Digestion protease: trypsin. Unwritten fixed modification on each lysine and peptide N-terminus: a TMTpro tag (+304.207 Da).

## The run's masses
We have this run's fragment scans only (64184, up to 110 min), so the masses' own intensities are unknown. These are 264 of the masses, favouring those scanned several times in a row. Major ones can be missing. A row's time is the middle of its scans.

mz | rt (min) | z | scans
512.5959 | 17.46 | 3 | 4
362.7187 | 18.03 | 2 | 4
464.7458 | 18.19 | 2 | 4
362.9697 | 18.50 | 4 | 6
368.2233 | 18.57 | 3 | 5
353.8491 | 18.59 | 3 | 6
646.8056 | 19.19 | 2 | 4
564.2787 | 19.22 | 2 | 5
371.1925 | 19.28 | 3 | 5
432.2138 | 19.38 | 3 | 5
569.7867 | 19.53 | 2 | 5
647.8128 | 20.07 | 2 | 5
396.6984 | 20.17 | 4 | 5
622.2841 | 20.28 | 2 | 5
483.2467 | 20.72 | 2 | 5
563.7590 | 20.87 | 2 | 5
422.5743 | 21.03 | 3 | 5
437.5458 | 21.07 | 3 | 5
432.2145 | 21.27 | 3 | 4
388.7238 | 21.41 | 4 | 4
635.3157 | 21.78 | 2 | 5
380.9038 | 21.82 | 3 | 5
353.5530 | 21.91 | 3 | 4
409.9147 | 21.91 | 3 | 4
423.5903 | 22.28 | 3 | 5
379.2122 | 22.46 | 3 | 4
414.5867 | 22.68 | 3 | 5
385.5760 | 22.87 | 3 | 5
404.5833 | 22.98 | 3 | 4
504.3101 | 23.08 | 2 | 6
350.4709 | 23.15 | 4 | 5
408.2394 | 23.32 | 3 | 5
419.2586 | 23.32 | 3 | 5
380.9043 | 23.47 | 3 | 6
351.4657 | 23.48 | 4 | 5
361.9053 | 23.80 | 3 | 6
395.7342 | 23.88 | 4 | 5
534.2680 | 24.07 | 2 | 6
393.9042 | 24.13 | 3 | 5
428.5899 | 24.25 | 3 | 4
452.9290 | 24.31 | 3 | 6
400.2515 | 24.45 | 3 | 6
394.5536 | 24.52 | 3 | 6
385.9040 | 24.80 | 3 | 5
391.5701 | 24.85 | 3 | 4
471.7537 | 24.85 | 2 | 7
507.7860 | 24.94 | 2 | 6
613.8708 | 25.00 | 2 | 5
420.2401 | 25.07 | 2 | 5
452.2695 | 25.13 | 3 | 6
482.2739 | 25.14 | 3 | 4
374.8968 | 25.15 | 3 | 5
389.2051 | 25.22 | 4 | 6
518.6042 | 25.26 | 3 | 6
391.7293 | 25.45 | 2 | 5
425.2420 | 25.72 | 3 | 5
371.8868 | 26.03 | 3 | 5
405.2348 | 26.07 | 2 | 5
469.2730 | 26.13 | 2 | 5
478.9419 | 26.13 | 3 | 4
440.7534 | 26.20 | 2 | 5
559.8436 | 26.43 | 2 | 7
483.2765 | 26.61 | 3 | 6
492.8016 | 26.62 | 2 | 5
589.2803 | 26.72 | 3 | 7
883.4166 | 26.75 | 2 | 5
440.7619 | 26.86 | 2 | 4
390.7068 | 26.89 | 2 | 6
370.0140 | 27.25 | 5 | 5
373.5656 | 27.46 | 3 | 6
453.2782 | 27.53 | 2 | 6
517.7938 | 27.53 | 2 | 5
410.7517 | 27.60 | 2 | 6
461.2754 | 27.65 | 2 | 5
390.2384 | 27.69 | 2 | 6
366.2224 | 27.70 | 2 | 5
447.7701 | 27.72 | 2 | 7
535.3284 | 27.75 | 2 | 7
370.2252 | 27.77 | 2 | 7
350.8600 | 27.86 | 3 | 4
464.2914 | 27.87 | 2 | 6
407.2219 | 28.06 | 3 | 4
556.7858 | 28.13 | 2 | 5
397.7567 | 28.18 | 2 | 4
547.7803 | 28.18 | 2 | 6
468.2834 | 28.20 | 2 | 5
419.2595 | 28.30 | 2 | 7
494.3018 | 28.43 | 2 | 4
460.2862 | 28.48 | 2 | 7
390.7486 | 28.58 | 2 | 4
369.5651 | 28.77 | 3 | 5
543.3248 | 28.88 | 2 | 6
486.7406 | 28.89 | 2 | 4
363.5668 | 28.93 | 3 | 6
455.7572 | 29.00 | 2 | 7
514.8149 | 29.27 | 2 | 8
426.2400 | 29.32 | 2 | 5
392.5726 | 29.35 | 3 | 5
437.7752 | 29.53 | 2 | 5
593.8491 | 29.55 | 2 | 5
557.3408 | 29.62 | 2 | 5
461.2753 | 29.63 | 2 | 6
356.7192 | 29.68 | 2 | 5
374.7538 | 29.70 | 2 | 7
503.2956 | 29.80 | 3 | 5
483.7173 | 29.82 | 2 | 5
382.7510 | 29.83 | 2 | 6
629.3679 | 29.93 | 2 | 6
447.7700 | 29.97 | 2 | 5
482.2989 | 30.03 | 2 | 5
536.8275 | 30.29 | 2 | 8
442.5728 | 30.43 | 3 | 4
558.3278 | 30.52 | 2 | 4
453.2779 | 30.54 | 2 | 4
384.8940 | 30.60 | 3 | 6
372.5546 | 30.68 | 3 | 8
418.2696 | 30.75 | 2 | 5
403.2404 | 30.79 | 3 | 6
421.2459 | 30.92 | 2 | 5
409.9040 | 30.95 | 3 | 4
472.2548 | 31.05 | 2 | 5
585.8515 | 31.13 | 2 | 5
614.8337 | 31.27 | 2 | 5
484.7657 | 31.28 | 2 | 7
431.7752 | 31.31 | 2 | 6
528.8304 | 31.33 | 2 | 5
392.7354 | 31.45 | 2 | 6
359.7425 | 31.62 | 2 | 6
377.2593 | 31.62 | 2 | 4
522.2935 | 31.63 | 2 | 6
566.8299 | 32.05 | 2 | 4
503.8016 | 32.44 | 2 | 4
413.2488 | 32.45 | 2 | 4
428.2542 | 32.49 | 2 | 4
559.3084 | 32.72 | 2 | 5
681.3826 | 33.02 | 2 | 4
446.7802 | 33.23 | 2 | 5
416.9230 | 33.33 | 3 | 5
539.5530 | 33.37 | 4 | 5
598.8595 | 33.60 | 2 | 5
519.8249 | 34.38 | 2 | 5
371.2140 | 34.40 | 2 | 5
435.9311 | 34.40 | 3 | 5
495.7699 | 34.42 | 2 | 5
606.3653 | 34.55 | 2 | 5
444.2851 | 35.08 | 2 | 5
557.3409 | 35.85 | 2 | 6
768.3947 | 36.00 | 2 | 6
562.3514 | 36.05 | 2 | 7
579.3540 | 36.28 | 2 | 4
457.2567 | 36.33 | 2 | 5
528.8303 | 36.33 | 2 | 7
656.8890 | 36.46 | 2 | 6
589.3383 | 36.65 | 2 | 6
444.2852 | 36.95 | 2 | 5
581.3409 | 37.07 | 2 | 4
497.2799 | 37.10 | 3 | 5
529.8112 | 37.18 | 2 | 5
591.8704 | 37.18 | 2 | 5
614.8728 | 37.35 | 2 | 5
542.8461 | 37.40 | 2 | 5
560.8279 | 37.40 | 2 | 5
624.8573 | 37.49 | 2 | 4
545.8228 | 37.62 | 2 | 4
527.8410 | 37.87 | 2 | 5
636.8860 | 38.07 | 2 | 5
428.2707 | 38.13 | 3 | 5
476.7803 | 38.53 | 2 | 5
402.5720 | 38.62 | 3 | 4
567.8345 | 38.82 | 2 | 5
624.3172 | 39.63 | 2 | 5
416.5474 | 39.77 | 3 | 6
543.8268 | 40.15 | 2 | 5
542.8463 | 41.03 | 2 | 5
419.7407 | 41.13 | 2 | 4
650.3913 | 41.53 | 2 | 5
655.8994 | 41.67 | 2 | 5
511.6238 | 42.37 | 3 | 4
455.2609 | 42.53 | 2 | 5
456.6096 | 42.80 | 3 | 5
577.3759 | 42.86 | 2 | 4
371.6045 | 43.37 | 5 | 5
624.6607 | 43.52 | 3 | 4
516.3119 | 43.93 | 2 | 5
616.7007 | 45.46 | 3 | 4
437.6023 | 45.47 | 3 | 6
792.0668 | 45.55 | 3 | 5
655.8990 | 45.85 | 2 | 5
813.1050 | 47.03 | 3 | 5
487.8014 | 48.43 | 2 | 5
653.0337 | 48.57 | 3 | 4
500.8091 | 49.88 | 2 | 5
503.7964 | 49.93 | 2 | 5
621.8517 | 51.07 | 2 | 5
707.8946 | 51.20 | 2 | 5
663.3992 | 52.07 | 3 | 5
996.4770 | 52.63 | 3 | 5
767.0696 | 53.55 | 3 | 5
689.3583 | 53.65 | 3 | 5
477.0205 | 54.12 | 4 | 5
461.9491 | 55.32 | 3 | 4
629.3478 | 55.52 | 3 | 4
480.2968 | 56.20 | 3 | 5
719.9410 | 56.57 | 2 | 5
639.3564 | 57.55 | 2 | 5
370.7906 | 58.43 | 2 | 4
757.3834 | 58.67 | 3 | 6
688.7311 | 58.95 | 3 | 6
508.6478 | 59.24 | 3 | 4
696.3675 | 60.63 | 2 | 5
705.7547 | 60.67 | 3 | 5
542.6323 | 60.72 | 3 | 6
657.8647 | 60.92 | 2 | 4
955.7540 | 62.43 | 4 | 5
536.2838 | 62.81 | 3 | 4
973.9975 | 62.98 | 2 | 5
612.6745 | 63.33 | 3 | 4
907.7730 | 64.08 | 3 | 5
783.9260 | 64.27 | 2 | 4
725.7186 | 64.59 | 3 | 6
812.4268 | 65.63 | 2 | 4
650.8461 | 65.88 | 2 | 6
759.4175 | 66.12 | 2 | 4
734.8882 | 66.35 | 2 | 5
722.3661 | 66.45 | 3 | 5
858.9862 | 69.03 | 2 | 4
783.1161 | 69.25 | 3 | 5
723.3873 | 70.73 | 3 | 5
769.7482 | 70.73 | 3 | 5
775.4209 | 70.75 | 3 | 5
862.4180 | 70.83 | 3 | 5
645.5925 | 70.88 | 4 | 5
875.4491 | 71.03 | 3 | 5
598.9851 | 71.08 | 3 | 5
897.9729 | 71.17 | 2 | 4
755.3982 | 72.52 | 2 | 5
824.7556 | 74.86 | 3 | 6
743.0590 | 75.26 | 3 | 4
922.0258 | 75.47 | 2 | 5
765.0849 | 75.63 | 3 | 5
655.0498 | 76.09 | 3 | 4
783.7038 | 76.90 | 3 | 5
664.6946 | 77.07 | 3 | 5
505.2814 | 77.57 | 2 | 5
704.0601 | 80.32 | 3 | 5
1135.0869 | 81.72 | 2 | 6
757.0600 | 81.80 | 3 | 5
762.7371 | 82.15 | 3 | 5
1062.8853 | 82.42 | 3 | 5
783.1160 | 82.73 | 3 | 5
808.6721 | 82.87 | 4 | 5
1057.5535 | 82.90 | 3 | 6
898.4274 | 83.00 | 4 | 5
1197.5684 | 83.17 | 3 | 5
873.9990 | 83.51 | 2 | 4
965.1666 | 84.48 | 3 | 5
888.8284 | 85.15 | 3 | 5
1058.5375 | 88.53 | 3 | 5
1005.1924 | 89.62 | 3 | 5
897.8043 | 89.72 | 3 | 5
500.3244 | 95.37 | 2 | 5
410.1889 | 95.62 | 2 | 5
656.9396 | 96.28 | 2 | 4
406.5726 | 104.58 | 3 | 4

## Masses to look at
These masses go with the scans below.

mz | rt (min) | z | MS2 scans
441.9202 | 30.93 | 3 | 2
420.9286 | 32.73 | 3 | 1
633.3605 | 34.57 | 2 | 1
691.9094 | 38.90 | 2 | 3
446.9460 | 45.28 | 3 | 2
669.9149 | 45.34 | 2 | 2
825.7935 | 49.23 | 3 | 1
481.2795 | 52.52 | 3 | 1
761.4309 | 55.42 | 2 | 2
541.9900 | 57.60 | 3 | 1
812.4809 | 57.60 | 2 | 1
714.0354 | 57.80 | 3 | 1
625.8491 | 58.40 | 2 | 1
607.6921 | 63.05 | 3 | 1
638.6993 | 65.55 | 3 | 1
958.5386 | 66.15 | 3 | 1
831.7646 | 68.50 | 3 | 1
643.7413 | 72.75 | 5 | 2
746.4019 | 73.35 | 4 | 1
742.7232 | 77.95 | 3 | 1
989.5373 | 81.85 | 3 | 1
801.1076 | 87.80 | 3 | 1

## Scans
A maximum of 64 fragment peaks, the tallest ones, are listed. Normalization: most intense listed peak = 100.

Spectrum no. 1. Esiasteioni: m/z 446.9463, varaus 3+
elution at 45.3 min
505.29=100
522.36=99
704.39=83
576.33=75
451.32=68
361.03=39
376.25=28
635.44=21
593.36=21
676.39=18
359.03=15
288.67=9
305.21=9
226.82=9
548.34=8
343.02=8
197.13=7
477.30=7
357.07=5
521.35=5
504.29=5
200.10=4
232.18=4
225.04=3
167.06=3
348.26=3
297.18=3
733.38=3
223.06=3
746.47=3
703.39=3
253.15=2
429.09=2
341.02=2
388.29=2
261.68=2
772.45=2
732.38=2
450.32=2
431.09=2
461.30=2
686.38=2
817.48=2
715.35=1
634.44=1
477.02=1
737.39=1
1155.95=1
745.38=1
Peptide: AEAQIAK
Assignment confidence: 0.98
Fragment ions: internal AQ 200.10, y2^2 261.68, intact tag 305.21, a1 348.26, b1 376.25, y1 451.32, a2 477.30, b2 505.29, y2 522.36, a3 548.34, b3 576.33, y3 635.44, a4 676.39, b4-18 686.38, b4 704.39, y4-17 746.47, b5 817.48

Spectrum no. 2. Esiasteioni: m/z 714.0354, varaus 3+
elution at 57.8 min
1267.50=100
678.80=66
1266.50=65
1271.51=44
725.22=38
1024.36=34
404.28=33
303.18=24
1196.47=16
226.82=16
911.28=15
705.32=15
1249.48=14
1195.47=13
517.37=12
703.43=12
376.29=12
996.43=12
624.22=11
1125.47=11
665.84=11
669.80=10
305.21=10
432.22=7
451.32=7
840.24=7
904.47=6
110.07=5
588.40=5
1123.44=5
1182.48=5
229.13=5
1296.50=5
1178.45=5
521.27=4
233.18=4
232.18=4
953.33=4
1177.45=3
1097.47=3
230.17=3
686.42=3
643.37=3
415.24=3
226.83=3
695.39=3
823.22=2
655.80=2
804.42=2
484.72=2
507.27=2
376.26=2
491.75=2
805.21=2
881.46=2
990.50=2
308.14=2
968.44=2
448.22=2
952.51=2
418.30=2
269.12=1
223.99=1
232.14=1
Peptide: AQSPSEHFAWDEK
Assignment confidence: 0.90
Fragment ions: imm H 110.07, intact tag 305.21, y1 451.32, b7^2 521.27, y3 695.39, y4 881.46, b6 904.47, y5 952.51

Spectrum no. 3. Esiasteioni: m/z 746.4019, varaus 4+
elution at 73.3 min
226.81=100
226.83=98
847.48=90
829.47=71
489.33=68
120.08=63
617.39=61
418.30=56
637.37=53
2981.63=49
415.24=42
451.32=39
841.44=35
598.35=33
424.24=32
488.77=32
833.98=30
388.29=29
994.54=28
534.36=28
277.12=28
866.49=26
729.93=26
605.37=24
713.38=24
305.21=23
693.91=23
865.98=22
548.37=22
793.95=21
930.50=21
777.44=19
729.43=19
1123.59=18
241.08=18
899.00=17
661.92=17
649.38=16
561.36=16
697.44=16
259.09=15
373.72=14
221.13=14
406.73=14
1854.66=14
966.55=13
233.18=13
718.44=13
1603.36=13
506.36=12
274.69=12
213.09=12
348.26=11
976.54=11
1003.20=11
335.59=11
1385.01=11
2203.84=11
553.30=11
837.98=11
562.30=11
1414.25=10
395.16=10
Peptide: IAQETFEEGSEALKQDM[+15.9949]K
Assignment confidence: 0.99
Fragment ions: imm F 120.08, internal EE-18 241.08, internal EE 259.09, internal FE 277.12, intact tag 305.21, b1 418.30, y1 451.32, b2 489.33, y2-64 534.36, internal KQ 561.36, y2 598.35, y5-64^2 605.37, b3 617.39, y5^2 637.37, y3-64 649.38, y6-64^2 661.92, y6^2 693.91, y7-64^2 697.44, y3 713.38, y7^2 729.43, y7^2 iso1 729.93, y4-64 777.44, y8^2 793.95, b5-18 829.47, y10-64^2 833.98, y4 841.44, b5 847.48, y10^2 865.98, y10^2 iso1 866.49, y11^2 930.50, a6 966.55, b6-18 976.54, b6 994.54, b7 1123.59

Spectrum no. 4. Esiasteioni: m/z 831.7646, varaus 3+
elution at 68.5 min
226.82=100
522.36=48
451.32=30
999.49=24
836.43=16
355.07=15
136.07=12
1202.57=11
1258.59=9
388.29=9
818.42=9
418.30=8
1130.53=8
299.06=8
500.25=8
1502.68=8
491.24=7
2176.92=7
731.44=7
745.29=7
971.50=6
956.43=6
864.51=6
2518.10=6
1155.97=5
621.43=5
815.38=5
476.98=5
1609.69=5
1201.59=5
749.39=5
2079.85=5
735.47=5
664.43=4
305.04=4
Peptide: LTDDSYMAGVSNAENVAK
Assignment confidence: 0.99
Fragment ions: imm Y 136.07, b1 418.30, y1 451.32, y2 522.36, y3 621.43, y4 735.47, b4 749.39, b5-18 818.42, b5 836.43, y5 864.51, a6 971.50, b6 999.49, b7 1130.53, b9 1258.59

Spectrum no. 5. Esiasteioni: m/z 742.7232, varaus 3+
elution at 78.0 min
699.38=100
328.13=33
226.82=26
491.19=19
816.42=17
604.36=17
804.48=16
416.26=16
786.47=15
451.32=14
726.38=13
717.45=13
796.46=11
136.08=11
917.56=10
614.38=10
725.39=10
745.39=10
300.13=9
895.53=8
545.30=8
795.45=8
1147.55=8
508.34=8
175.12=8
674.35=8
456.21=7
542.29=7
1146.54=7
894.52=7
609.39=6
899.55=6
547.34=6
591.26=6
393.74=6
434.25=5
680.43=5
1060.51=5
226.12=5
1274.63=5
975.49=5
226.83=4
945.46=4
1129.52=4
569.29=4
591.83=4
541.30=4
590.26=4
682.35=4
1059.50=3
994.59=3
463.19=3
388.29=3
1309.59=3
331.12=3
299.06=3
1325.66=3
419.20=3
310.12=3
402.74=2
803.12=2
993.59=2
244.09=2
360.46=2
Peptide: ELGISLYSNEAAEEAGLR
Assignment confidence: 0.99
Fragment ions: imm Y 136.08, y1 175.12, internal SNE 331.12, y4 416.26, b1 434.25, y5 545.30, b2 547.34, b3 604.36, y6 674.35, b4 717.45, y7 745.39, b5-18 786.47, b5 804.48, y8 816.42, b6-18 899.55, b6 917.56, y9 945.46, y10 1059.50, y11-17 1129.52, y11 1146.54, y11 iso1 1147.55, y12 1309.59

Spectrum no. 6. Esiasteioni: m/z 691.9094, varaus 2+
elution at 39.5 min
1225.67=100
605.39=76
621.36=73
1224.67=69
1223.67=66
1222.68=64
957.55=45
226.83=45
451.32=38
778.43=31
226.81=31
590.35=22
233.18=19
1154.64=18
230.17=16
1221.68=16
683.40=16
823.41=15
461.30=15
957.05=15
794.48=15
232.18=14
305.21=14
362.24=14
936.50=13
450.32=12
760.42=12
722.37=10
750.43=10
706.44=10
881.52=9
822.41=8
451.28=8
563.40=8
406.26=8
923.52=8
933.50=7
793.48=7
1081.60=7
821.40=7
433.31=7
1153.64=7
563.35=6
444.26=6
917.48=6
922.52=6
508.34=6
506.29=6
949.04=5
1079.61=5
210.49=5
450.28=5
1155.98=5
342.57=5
Peptide: GVESTPGK
Assignment confidence: 0.99
Fragment ions: intact tag 305.21, b1 362.24, a2 433.31, y1 451.32, b2 461.30, y2 508.34, b3 590.35, y3 605.39, y4 706.44, a5 750.43, b5-18 760.42, b5 778.43, y5 793.48, y6 922.52

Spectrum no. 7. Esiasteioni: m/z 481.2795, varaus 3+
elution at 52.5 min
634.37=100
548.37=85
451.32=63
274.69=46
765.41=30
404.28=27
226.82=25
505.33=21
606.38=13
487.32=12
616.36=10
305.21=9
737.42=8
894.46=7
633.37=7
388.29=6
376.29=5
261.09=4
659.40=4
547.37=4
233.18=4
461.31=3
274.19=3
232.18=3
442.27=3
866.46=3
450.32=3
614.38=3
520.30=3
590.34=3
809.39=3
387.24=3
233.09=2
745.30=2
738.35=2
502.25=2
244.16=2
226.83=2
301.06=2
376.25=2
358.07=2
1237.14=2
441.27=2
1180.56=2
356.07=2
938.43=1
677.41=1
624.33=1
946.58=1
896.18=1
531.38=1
Peptide: VTEMEPK
Assignment confidence: 0.98
Fragment ions: internal EM-28 233.09, internal EM 261.09, y2^2 274.69, intact tag 305.21, a1 376.29, b1 404.28, y1 451.32, b2-18 487.32, b2 505.33, y2 548.37, a3 606.38, b3-18 616.36, b3 634.37, y3-18 659.40, y3 677.41, a4 737.42, b4 765.41, a5 866.46, b5 894.46

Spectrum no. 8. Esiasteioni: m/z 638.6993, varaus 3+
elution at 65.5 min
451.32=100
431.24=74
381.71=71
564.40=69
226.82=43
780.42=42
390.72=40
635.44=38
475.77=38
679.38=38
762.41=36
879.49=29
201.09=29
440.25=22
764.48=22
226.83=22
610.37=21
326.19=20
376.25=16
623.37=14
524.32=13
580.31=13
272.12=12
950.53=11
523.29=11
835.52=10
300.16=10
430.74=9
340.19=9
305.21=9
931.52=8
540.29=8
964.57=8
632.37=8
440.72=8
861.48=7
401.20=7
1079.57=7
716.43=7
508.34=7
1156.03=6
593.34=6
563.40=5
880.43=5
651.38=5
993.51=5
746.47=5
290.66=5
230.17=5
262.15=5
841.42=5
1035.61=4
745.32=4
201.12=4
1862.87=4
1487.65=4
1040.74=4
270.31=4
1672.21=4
Peptide: AM[+15.9949]GVTVAEAEALK
Assignment confidence: 0.99
Fragment ions: internal AE 201.09, internal VT 201.12, internal AEA 272.12, internal VAE 300.16, intact tag 305.21, b1 376.25, internal TVAE 401.20, y1 451.32, b2 523.29, y2 564.40, b3 580.31, y3 635.44, a4 651.38, b4 679.38, b5-64 716.43, y4-18 746.47, b5-18 762.41, y4 764.48, b5 780.42, y5 835.52, b6-18 861.48, b6 879.49, b7 950.53, y6 964.57, y7 1035.61, b8 1079.57

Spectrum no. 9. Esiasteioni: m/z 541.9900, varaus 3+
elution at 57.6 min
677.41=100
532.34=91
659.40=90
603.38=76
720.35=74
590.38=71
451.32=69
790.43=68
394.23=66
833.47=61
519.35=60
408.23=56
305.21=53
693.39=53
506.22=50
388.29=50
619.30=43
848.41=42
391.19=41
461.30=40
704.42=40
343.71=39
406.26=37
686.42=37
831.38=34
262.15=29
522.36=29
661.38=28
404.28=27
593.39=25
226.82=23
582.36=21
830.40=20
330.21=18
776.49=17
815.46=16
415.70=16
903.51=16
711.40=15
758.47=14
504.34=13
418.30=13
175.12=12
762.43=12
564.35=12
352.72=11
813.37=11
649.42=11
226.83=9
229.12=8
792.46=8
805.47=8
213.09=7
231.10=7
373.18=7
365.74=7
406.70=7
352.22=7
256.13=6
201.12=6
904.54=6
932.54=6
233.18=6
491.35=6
Peptide: INEEIQAAK
Assignment confidence: 0.99
Fragment ions: intact tag 305.21, y4-17^2 352.72, b1 418.30, y1 451.32, a2 504.34, y2 522.36, b2 532.34, y3 593.39, b3 661.38, y4-17 704.42, a4 762.43, b4 790.43, b5 903.51
Likely interfering peptide: TLASVQTLDESR (3+), giving y1 175.12, y2 262.15, y3 391.19, y4 506.22, b2 519.35, b3 590.38, y5 619.30, b4 677.41, y6 720.35, b5 776.49, y7 848.41, b6 904.54

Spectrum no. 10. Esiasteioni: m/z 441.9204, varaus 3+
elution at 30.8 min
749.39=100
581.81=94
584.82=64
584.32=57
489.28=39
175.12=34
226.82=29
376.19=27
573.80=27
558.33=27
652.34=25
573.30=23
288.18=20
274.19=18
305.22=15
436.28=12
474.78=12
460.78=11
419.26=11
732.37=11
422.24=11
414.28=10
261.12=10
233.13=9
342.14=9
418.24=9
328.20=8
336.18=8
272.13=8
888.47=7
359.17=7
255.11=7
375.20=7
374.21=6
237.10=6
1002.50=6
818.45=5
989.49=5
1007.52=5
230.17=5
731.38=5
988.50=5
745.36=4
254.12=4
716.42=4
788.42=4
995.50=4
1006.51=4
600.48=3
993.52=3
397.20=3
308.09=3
Peptide: NRPYLSNR
Assignment confidence: 0.95
Fragment ions: y1 175.12, internal PY-28 233.13, internal PY 261.12, y2-17 272.13, b2^2 288.18, intact tag 305.22, b3-17^2 328.20, y3-17 359.17, internal PYL 374.21, y6^2 375.20, y3 376.19, b4^2 418.24, b1 419.26, b5^2 474.78, y4 489.28, b2-17 558.33, y5 652.34, y6-18 731.38, y6-17 732.37, y6 749.39, b4-17 818.45, y7-17 888.47

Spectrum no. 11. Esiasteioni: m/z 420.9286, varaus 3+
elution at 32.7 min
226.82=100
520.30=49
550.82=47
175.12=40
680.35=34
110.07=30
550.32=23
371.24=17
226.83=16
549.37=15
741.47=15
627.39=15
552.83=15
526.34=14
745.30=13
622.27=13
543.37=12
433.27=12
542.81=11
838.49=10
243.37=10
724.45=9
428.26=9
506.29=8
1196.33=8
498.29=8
Peptide: TNPTVIRR
Assignment confidence: 0.90
Fragment ions: y1 175.12, y6^2 371.24, y7^2 428.26, b2 520.30, y4-17 526.34, y4 543.37, y5-17 627.39, y6-17 724.45, y6 741.47, y7-17 838.49

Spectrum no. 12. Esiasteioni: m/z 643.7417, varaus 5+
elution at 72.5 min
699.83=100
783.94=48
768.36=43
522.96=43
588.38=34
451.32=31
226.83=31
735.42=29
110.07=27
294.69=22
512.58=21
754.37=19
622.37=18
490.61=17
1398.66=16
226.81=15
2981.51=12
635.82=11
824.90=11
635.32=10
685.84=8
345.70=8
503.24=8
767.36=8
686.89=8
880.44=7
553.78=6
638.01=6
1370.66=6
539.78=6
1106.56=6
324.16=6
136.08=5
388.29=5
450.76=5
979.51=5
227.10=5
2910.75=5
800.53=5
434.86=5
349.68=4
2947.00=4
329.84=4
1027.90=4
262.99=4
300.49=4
Peptide: RNDTEWYEHLPPEIDSQLVHK
Assignment confidence: 0.99
Fragment ions: imm H 110.07, imm Y 136.08, internal PE 227.10, y2^2 294.69, internal PPE 324.16, b3^2 345.70, y1 451.32, y10^3 490.61, b9^3 512.58, y11^3 522.96, b6^2 553.78, y2 588.38, y8^2 622.37, b7^2 635.32, b7^2 iso1 635.82, y9^2 686.89, b8^2 699.83, y10^2 735.42, b9^2 768.36, y11^2 783.94, y4 800.53, b10^2 824.90, b6 1106.56, a8 1370.66, b8 1398.66

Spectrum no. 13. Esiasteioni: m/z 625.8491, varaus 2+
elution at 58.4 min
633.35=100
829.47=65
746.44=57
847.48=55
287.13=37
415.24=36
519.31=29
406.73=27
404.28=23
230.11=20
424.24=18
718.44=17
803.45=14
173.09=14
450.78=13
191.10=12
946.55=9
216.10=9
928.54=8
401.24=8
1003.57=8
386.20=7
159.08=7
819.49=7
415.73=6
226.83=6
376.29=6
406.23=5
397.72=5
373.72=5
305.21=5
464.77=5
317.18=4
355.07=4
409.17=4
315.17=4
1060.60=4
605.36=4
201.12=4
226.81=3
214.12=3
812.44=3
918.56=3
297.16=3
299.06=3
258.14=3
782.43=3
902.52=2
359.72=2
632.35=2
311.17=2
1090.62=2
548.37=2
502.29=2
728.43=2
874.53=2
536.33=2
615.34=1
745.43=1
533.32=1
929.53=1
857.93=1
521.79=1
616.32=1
Peptide: VDNLTVGGTA
Assignment confidence: 0.99
Fragment ions: internal GT 159.08, y2-18 173.09, y2 191.10, internal TV 201.12, internal VGG 214.12, internal GGT 216.10, y3-18 230.11, internal TVG 258.14, y4-18 287.13, intact tag 305.21, internal TVGG 315.17, a1 376.29, y5-18 386.20, b1 404.28, b2 519.31, a3 605.36, b3-18 615.34, b3-17 616.32, b3 633.35, a4 718.44, b4-18 728.43, b4 746.44, a5 819.49, b5-18 829.47, b5 847.48, a6 918.56, b6-18 928.54, b6-17 929.53, b6 946.55, b7 1003.57, b8 1060.60

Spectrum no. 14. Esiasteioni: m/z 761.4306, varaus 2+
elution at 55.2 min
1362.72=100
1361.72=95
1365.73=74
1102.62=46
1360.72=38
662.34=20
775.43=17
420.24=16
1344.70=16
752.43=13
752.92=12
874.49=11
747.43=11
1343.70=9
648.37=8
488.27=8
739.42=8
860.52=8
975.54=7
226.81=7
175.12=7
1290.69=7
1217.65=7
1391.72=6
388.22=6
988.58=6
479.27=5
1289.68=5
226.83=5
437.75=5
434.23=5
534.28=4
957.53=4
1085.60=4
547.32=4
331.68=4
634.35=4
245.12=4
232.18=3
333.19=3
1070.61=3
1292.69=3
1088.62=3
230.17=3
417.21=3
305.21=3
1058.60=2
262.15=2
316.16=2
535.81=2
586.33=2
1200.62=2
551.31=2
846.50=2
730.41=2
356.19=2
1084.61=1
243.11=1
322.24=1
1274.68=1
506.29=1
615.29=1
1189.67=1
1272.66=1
Peptide: DNQIVTLTASR
Assignment confidence: 0.99
Fragment ions: y1 175.12, y2-17 245.12, y2 262.15, intact tag 305.21, y3-17 316.16, y3 333.19, internal NQI 356.19, y4-17 417.21, b1 420.24, y4 434.23, a2 506.29, b2 534.28, y5 547.32, a3 634.35, y6 648.37, b3 662.34, y7-17 730.41, y7 747.43, parent-18^2 752.43, parent-17^2 752.92, b4 775.43, a5 846.50, y8 860.52, b5 874.49, b6-18 957.53, b6 975.54, y9 988.58, b7-18 1070.61, y10-18 1084.61, y10-17 1085.60, b7 1088.62, y10 1102.62, b8 1189.67

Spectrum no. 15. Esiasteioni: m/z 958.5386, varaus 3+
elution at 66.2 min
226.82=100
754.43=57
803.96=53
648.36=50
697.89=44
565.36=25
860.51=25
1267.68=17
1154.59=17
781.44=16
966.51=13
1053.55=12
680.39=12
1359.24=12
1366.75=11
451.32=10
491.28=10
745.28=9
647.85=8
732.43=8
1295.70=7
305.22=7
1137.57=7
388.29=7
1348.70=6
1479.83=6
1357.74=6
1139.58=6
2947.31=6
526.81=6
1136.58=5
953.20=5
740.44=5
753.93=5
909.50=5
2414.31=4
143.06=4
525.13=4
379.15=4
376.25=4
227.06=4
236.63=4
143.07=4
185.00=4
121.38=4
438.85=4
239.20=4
Peptide: ADEKGADVLVLTSGQTDNK
Assignment confidence: 0.99
Fragment ions: intact tag 305.22, b1 376.25, y1 451.32, b2 491.28, b4^2 526.81, y2 565.36, b7^2 648.36, y3 680.39, b8^2 697.89, b9^2 754.43, y4 781.44, b10^2 803.96, b11^2 860.51, y5 909.50, y6 966.51, y7 1053.55, y8-18 1136.58, y8-17 1137.57, y8 1154.59, y9 1267.68, b7 1295.70, y10 1366.75, y11 1479.83

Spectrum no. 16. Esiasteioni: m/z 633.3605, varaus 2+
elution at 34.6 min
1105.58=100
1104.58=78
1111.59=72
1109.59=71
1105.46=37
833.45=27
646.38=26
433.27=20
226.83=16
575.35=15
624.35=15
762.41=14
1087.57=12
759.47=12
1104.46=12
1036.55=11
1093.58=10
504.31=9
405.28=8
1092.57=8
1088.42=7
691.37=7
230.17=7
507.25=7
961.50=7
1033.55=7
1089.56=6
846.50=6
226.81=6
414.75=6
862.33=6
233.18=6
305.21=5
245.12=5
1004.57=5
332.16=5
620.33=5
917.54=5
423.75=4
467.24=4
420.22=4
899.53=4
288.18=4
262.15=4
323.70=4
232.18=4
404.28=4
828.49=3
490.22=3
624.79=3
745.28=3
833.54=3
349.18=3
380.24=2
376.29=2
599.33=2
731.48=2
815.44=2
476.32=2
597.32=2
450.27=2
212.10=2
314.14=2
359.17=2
Peptide: QAAALSASSR
Assignment confidence: 0.99
Fragment ions: y2-17 245.12, y2 262.15, intact tag 305.21, y3-17 332.16, y3 349.18, a1 405.28, y4 420.22, b1 433.27, a2 476.32, y5-17 490.22, b2 504.31, y5 507.25, b3 575.35, y6 620.33, parent-18^2 624.35, b4 646.38, y7 691.37, a5 731.48, b5 759.47, y8 762.41, y9-18 815.44, b6-18 828.49, y9 833.45, b6 846.50, b7-18 899.53, b7 917.54, b8 1004.57

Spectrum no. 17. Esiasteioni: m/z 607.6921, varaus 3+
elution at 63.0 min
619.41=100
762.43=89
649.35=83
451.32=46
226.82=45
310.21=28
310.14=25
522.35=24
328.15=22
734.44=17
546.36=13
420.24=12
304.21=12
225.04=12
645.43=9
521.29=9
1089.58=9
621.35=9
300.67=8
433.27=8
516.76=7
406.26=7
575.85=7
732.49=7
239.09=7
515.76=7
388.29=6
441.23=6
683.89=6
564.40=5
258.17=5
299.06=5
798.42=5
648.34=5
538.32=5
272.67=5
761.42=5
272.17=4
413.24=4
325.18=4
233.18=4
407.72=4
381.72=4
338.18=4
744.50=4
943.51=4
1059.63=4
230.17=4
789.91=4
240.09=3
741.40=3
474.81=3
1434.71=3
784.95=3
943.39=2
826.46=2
Peptide: DTQIPTELPAK
Assignment confidence: 0.99
Fragment ions: internal PTE-18 310.14, y3^2 310.21, internal PTE 328.15, b1 420.24, internal IPTE 441.23, y1 451.32, b2 521.29, y2 522.35, y3 619.41, a3 621.35, b3 649.35, y4 732.49, a4 734.44, b4 762.43, b6-17 943.51, y7 1059.63, b7 1089.58

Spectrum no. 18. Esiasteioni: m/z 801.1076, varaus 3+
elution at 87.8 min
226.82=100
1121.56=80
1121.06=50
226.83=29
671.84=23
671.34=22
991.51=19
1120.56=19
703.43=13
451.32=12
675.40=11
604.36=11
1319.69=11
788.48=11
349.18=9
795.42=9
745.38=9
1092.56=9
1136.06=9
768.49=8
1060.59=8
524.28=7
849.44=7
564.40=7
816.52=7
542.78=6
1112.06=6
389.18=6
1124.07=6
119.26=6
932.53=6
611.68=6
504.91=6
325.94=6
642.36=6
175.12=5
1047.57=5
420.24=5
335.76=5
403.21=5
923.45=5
Peptide: no peptide assigned

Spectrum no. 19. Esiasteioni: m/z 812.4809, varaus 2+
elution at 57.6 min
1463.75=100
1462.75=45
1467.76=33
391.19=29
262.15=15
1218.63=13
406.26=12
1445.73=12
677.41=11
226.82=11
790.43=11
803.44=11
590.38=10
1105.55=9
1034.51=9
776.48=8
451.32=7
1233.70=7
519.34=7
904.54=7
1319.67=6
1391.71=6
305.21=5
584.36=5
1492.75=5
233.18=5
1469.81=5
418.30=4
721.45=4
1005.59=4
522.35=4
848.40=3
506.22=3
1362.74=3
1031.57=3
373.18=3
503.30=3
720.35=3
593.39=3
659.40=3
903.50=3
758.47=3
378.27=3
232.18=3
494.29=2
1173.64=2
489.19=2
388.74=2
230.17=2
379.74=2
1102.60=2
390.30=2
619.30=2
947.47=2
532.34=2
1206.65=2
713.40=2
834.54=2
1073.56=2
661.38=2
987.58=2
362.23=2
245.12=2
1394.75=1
Same neutral mass as scan 9, in a different charge state and at about the same time. The peaks in common include scan 9's b1, b2, b3, b4, b5, y1, y2 and y3.
Peptide: INEEIQAAK
Assignment confidence: 0.90
Fragment ions: intact tag 305.21, a1 390.30, b1 418.30, y1 451.32, y2 522.35, b2 532.34, y3 593.39, b3 661.38, y4 721.45, b4 790.43, y5 834.54, b5 903.50, b6 1031.57, b7 1102.60, b8 1173.64, y8 1206.65
Likely interfering peptide: TLASVQTLDESR (2+), giving y2 262.15, y3 391.19, y4 506.22, b2 519.34, b3 590.38, y5 619.30, b4 677.41, y6 720.35, b5 776.48, y7 848.40, b6 904.54, y8 947.47, b7 1005.59, y9 1034.51, y10 1105.55, y11 1218.63, b9 1233.70, b10 1362.74

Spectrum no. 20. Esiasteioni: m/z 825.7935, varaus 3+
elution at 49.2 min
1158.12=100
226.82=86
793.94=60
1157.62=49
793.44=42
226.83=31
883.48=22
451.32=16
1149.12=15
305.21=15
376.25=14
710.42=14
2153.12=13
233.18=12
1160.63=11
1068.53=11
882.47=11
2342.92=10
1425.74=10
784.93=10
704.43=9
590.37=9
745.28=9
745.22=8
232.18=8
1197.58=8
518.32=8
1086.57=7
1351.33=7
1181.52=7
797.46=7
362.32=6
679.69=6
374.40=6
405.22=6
Peptide: AAATAGKVEGEGDMQK
Assignment confidence: 0.99
Fragment ions: intact tag 305.21, b1 376.25, y1 451.32, b3 518.32, b7^2 590.37, b9^2 704.43, y3 710.42, b11^2 797.46, y5 882.47, b13^2 883.48, y7 1068.53, y8 1197.58

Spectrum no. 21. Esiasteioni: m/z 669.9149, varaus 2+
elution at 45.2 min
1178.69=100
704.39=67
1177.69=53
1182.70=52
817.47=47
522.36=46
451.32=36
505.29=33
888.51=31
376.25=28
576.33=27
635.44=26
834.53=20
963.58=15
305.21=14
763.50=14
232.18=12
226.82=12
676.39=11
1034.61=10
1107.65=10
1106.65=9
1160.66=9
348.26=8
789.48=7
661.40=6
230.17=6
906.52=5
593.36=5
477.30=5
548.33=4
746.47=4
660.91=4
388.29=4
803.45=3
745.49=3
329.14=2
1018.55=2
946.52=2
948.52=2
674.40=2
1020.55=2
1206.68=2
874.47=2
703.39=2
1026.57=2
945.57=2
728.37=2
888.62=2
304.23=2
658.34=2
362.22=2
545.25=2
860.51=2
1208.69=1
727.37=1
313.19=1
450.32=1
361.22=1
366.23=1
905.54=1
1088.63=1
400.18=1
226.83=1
The same neutral mass as scan 1, at another charge and at about the same time. Shared peaks include scan 1's b1, b2, b3, b4, b5, y1, y2 and y3.
Peptide: AEAQIAK
Assignment confidence: 0.99
Fragment ions: intact tag 305.21, internal AQI 313.19, internal EAQ 329.14, a1 348.26, b1 376.25, y1 451.32, a2 477.30, b2 505.29, y2 522.36, a3 548.33, b3 576.33, y3 635.44, parent-18^2 660.91, parent-17^2 661.40, a4 676.39, b4 704.39, y4-18 745.49, y4-17 746.47, y4 763.50, a5 789.48, b5 817.47, y5 834.53, a6 860.51, b6 888.51, y6-18 945.57, y6 963.58

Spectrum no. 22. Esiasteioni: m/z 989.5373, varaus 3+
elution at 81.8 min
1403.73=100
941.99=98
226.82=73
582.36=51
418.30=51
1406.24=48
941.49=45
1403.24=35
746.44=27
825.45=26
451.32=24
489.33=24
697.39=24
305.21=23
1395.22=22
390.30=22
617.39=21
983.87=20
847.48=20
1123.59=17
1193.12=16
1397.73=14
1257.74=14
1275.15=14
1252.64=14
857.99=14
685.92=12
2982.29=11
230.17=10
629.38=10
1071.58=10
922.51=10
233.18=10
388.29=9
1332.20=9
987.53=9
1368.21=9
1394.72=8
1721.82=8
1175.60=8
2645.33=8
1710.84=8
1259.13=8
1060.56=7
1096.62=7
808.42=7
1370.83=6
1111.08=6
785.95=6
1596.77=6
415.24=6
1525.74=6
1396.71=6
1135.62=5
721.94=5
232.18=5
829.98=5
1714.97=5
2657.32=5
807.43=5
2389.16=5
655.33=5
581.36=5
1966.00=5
Compared with scan 3, the neutral mass is about 15.99 Da lighter. Recurring here: that scan's b1, b2, b3, b5, b7 and y1. Moved by the same mass, divided by the ion's charge: that scan's y2 to 582.36, y3 to 697.39, y4 to 825.45, y5^2 to 629.38, y6^2 to 685.92.
Peptide: IAQETFEEGSEALKQDMK
Assignment confidence: 0.99
Fragment ions: intact tag 305.21, a1 390.30, b1 418.30, y1 451.32, b2 489.33, y2 582.36, b3 617.39, y5^2 629.38, y6^2 685.92, y3 697.39, b4 746.44, y8^2 785.95, y4-18 807.43, y4-17 808.42, y4 825.45, b5 847.48, y10^2 857.99, y11^2 922.51, parent-17^3 983.87, y13^2 1060.56, b14^2 1071.58, y14^2 1111.08, b7 1123.59, b15^2 1135.62, y15^2 1175.60, b16^2 1193.12, b8 1252.64, y5 1257.74, y17^2 1275.15, y6 1370.83, b11 1525.74, b12 1596.77, y10 1714.97

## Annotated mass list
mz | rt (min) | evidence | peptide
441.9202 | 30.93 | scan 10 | NRPYLSNR
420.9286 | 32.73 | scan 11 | TNPTVIRR
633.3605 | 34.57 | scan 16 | QAAALSASSR
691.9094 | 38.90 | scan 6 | GVESTPGK
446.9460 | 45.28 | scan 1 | AEAQIAK
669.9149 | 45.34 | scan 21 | AEAQIAK
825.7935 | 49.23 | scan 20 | AAATAGKVEGEGDMQK
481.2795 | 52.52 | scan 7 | VTEMEPK
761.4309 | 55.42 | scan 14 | DNQIVTLTASR
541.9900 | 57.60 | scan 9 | INEEIQAAK
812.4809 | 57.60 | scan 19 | INEEIQAAK
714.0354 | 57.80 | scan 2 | AQSPSEHFAWDEK
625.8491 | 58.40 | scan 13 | VDNLTVGGTA
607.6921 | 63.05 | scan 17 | DTQIPTELPAK
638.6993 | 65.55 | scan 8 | AM[+15.9949]GVTVAEAEALK
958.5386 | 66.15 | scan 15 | ADEKGADVLVLTSGQTDNK
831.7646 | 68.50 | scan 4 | LTDDSYMAGVSNAENVAK
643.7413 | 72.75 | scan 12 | RNDTEWYEHLPPEIDSQLVHK
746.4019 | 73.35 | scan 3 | IAQETFEEGSEALKQDM[+15.9949]K
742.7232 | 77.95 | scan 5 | ELGISLYSNEAAEEAGLR
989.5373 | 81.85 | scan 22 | IAQETFEEGSEALKQDMK
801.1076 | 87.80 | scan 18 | unknown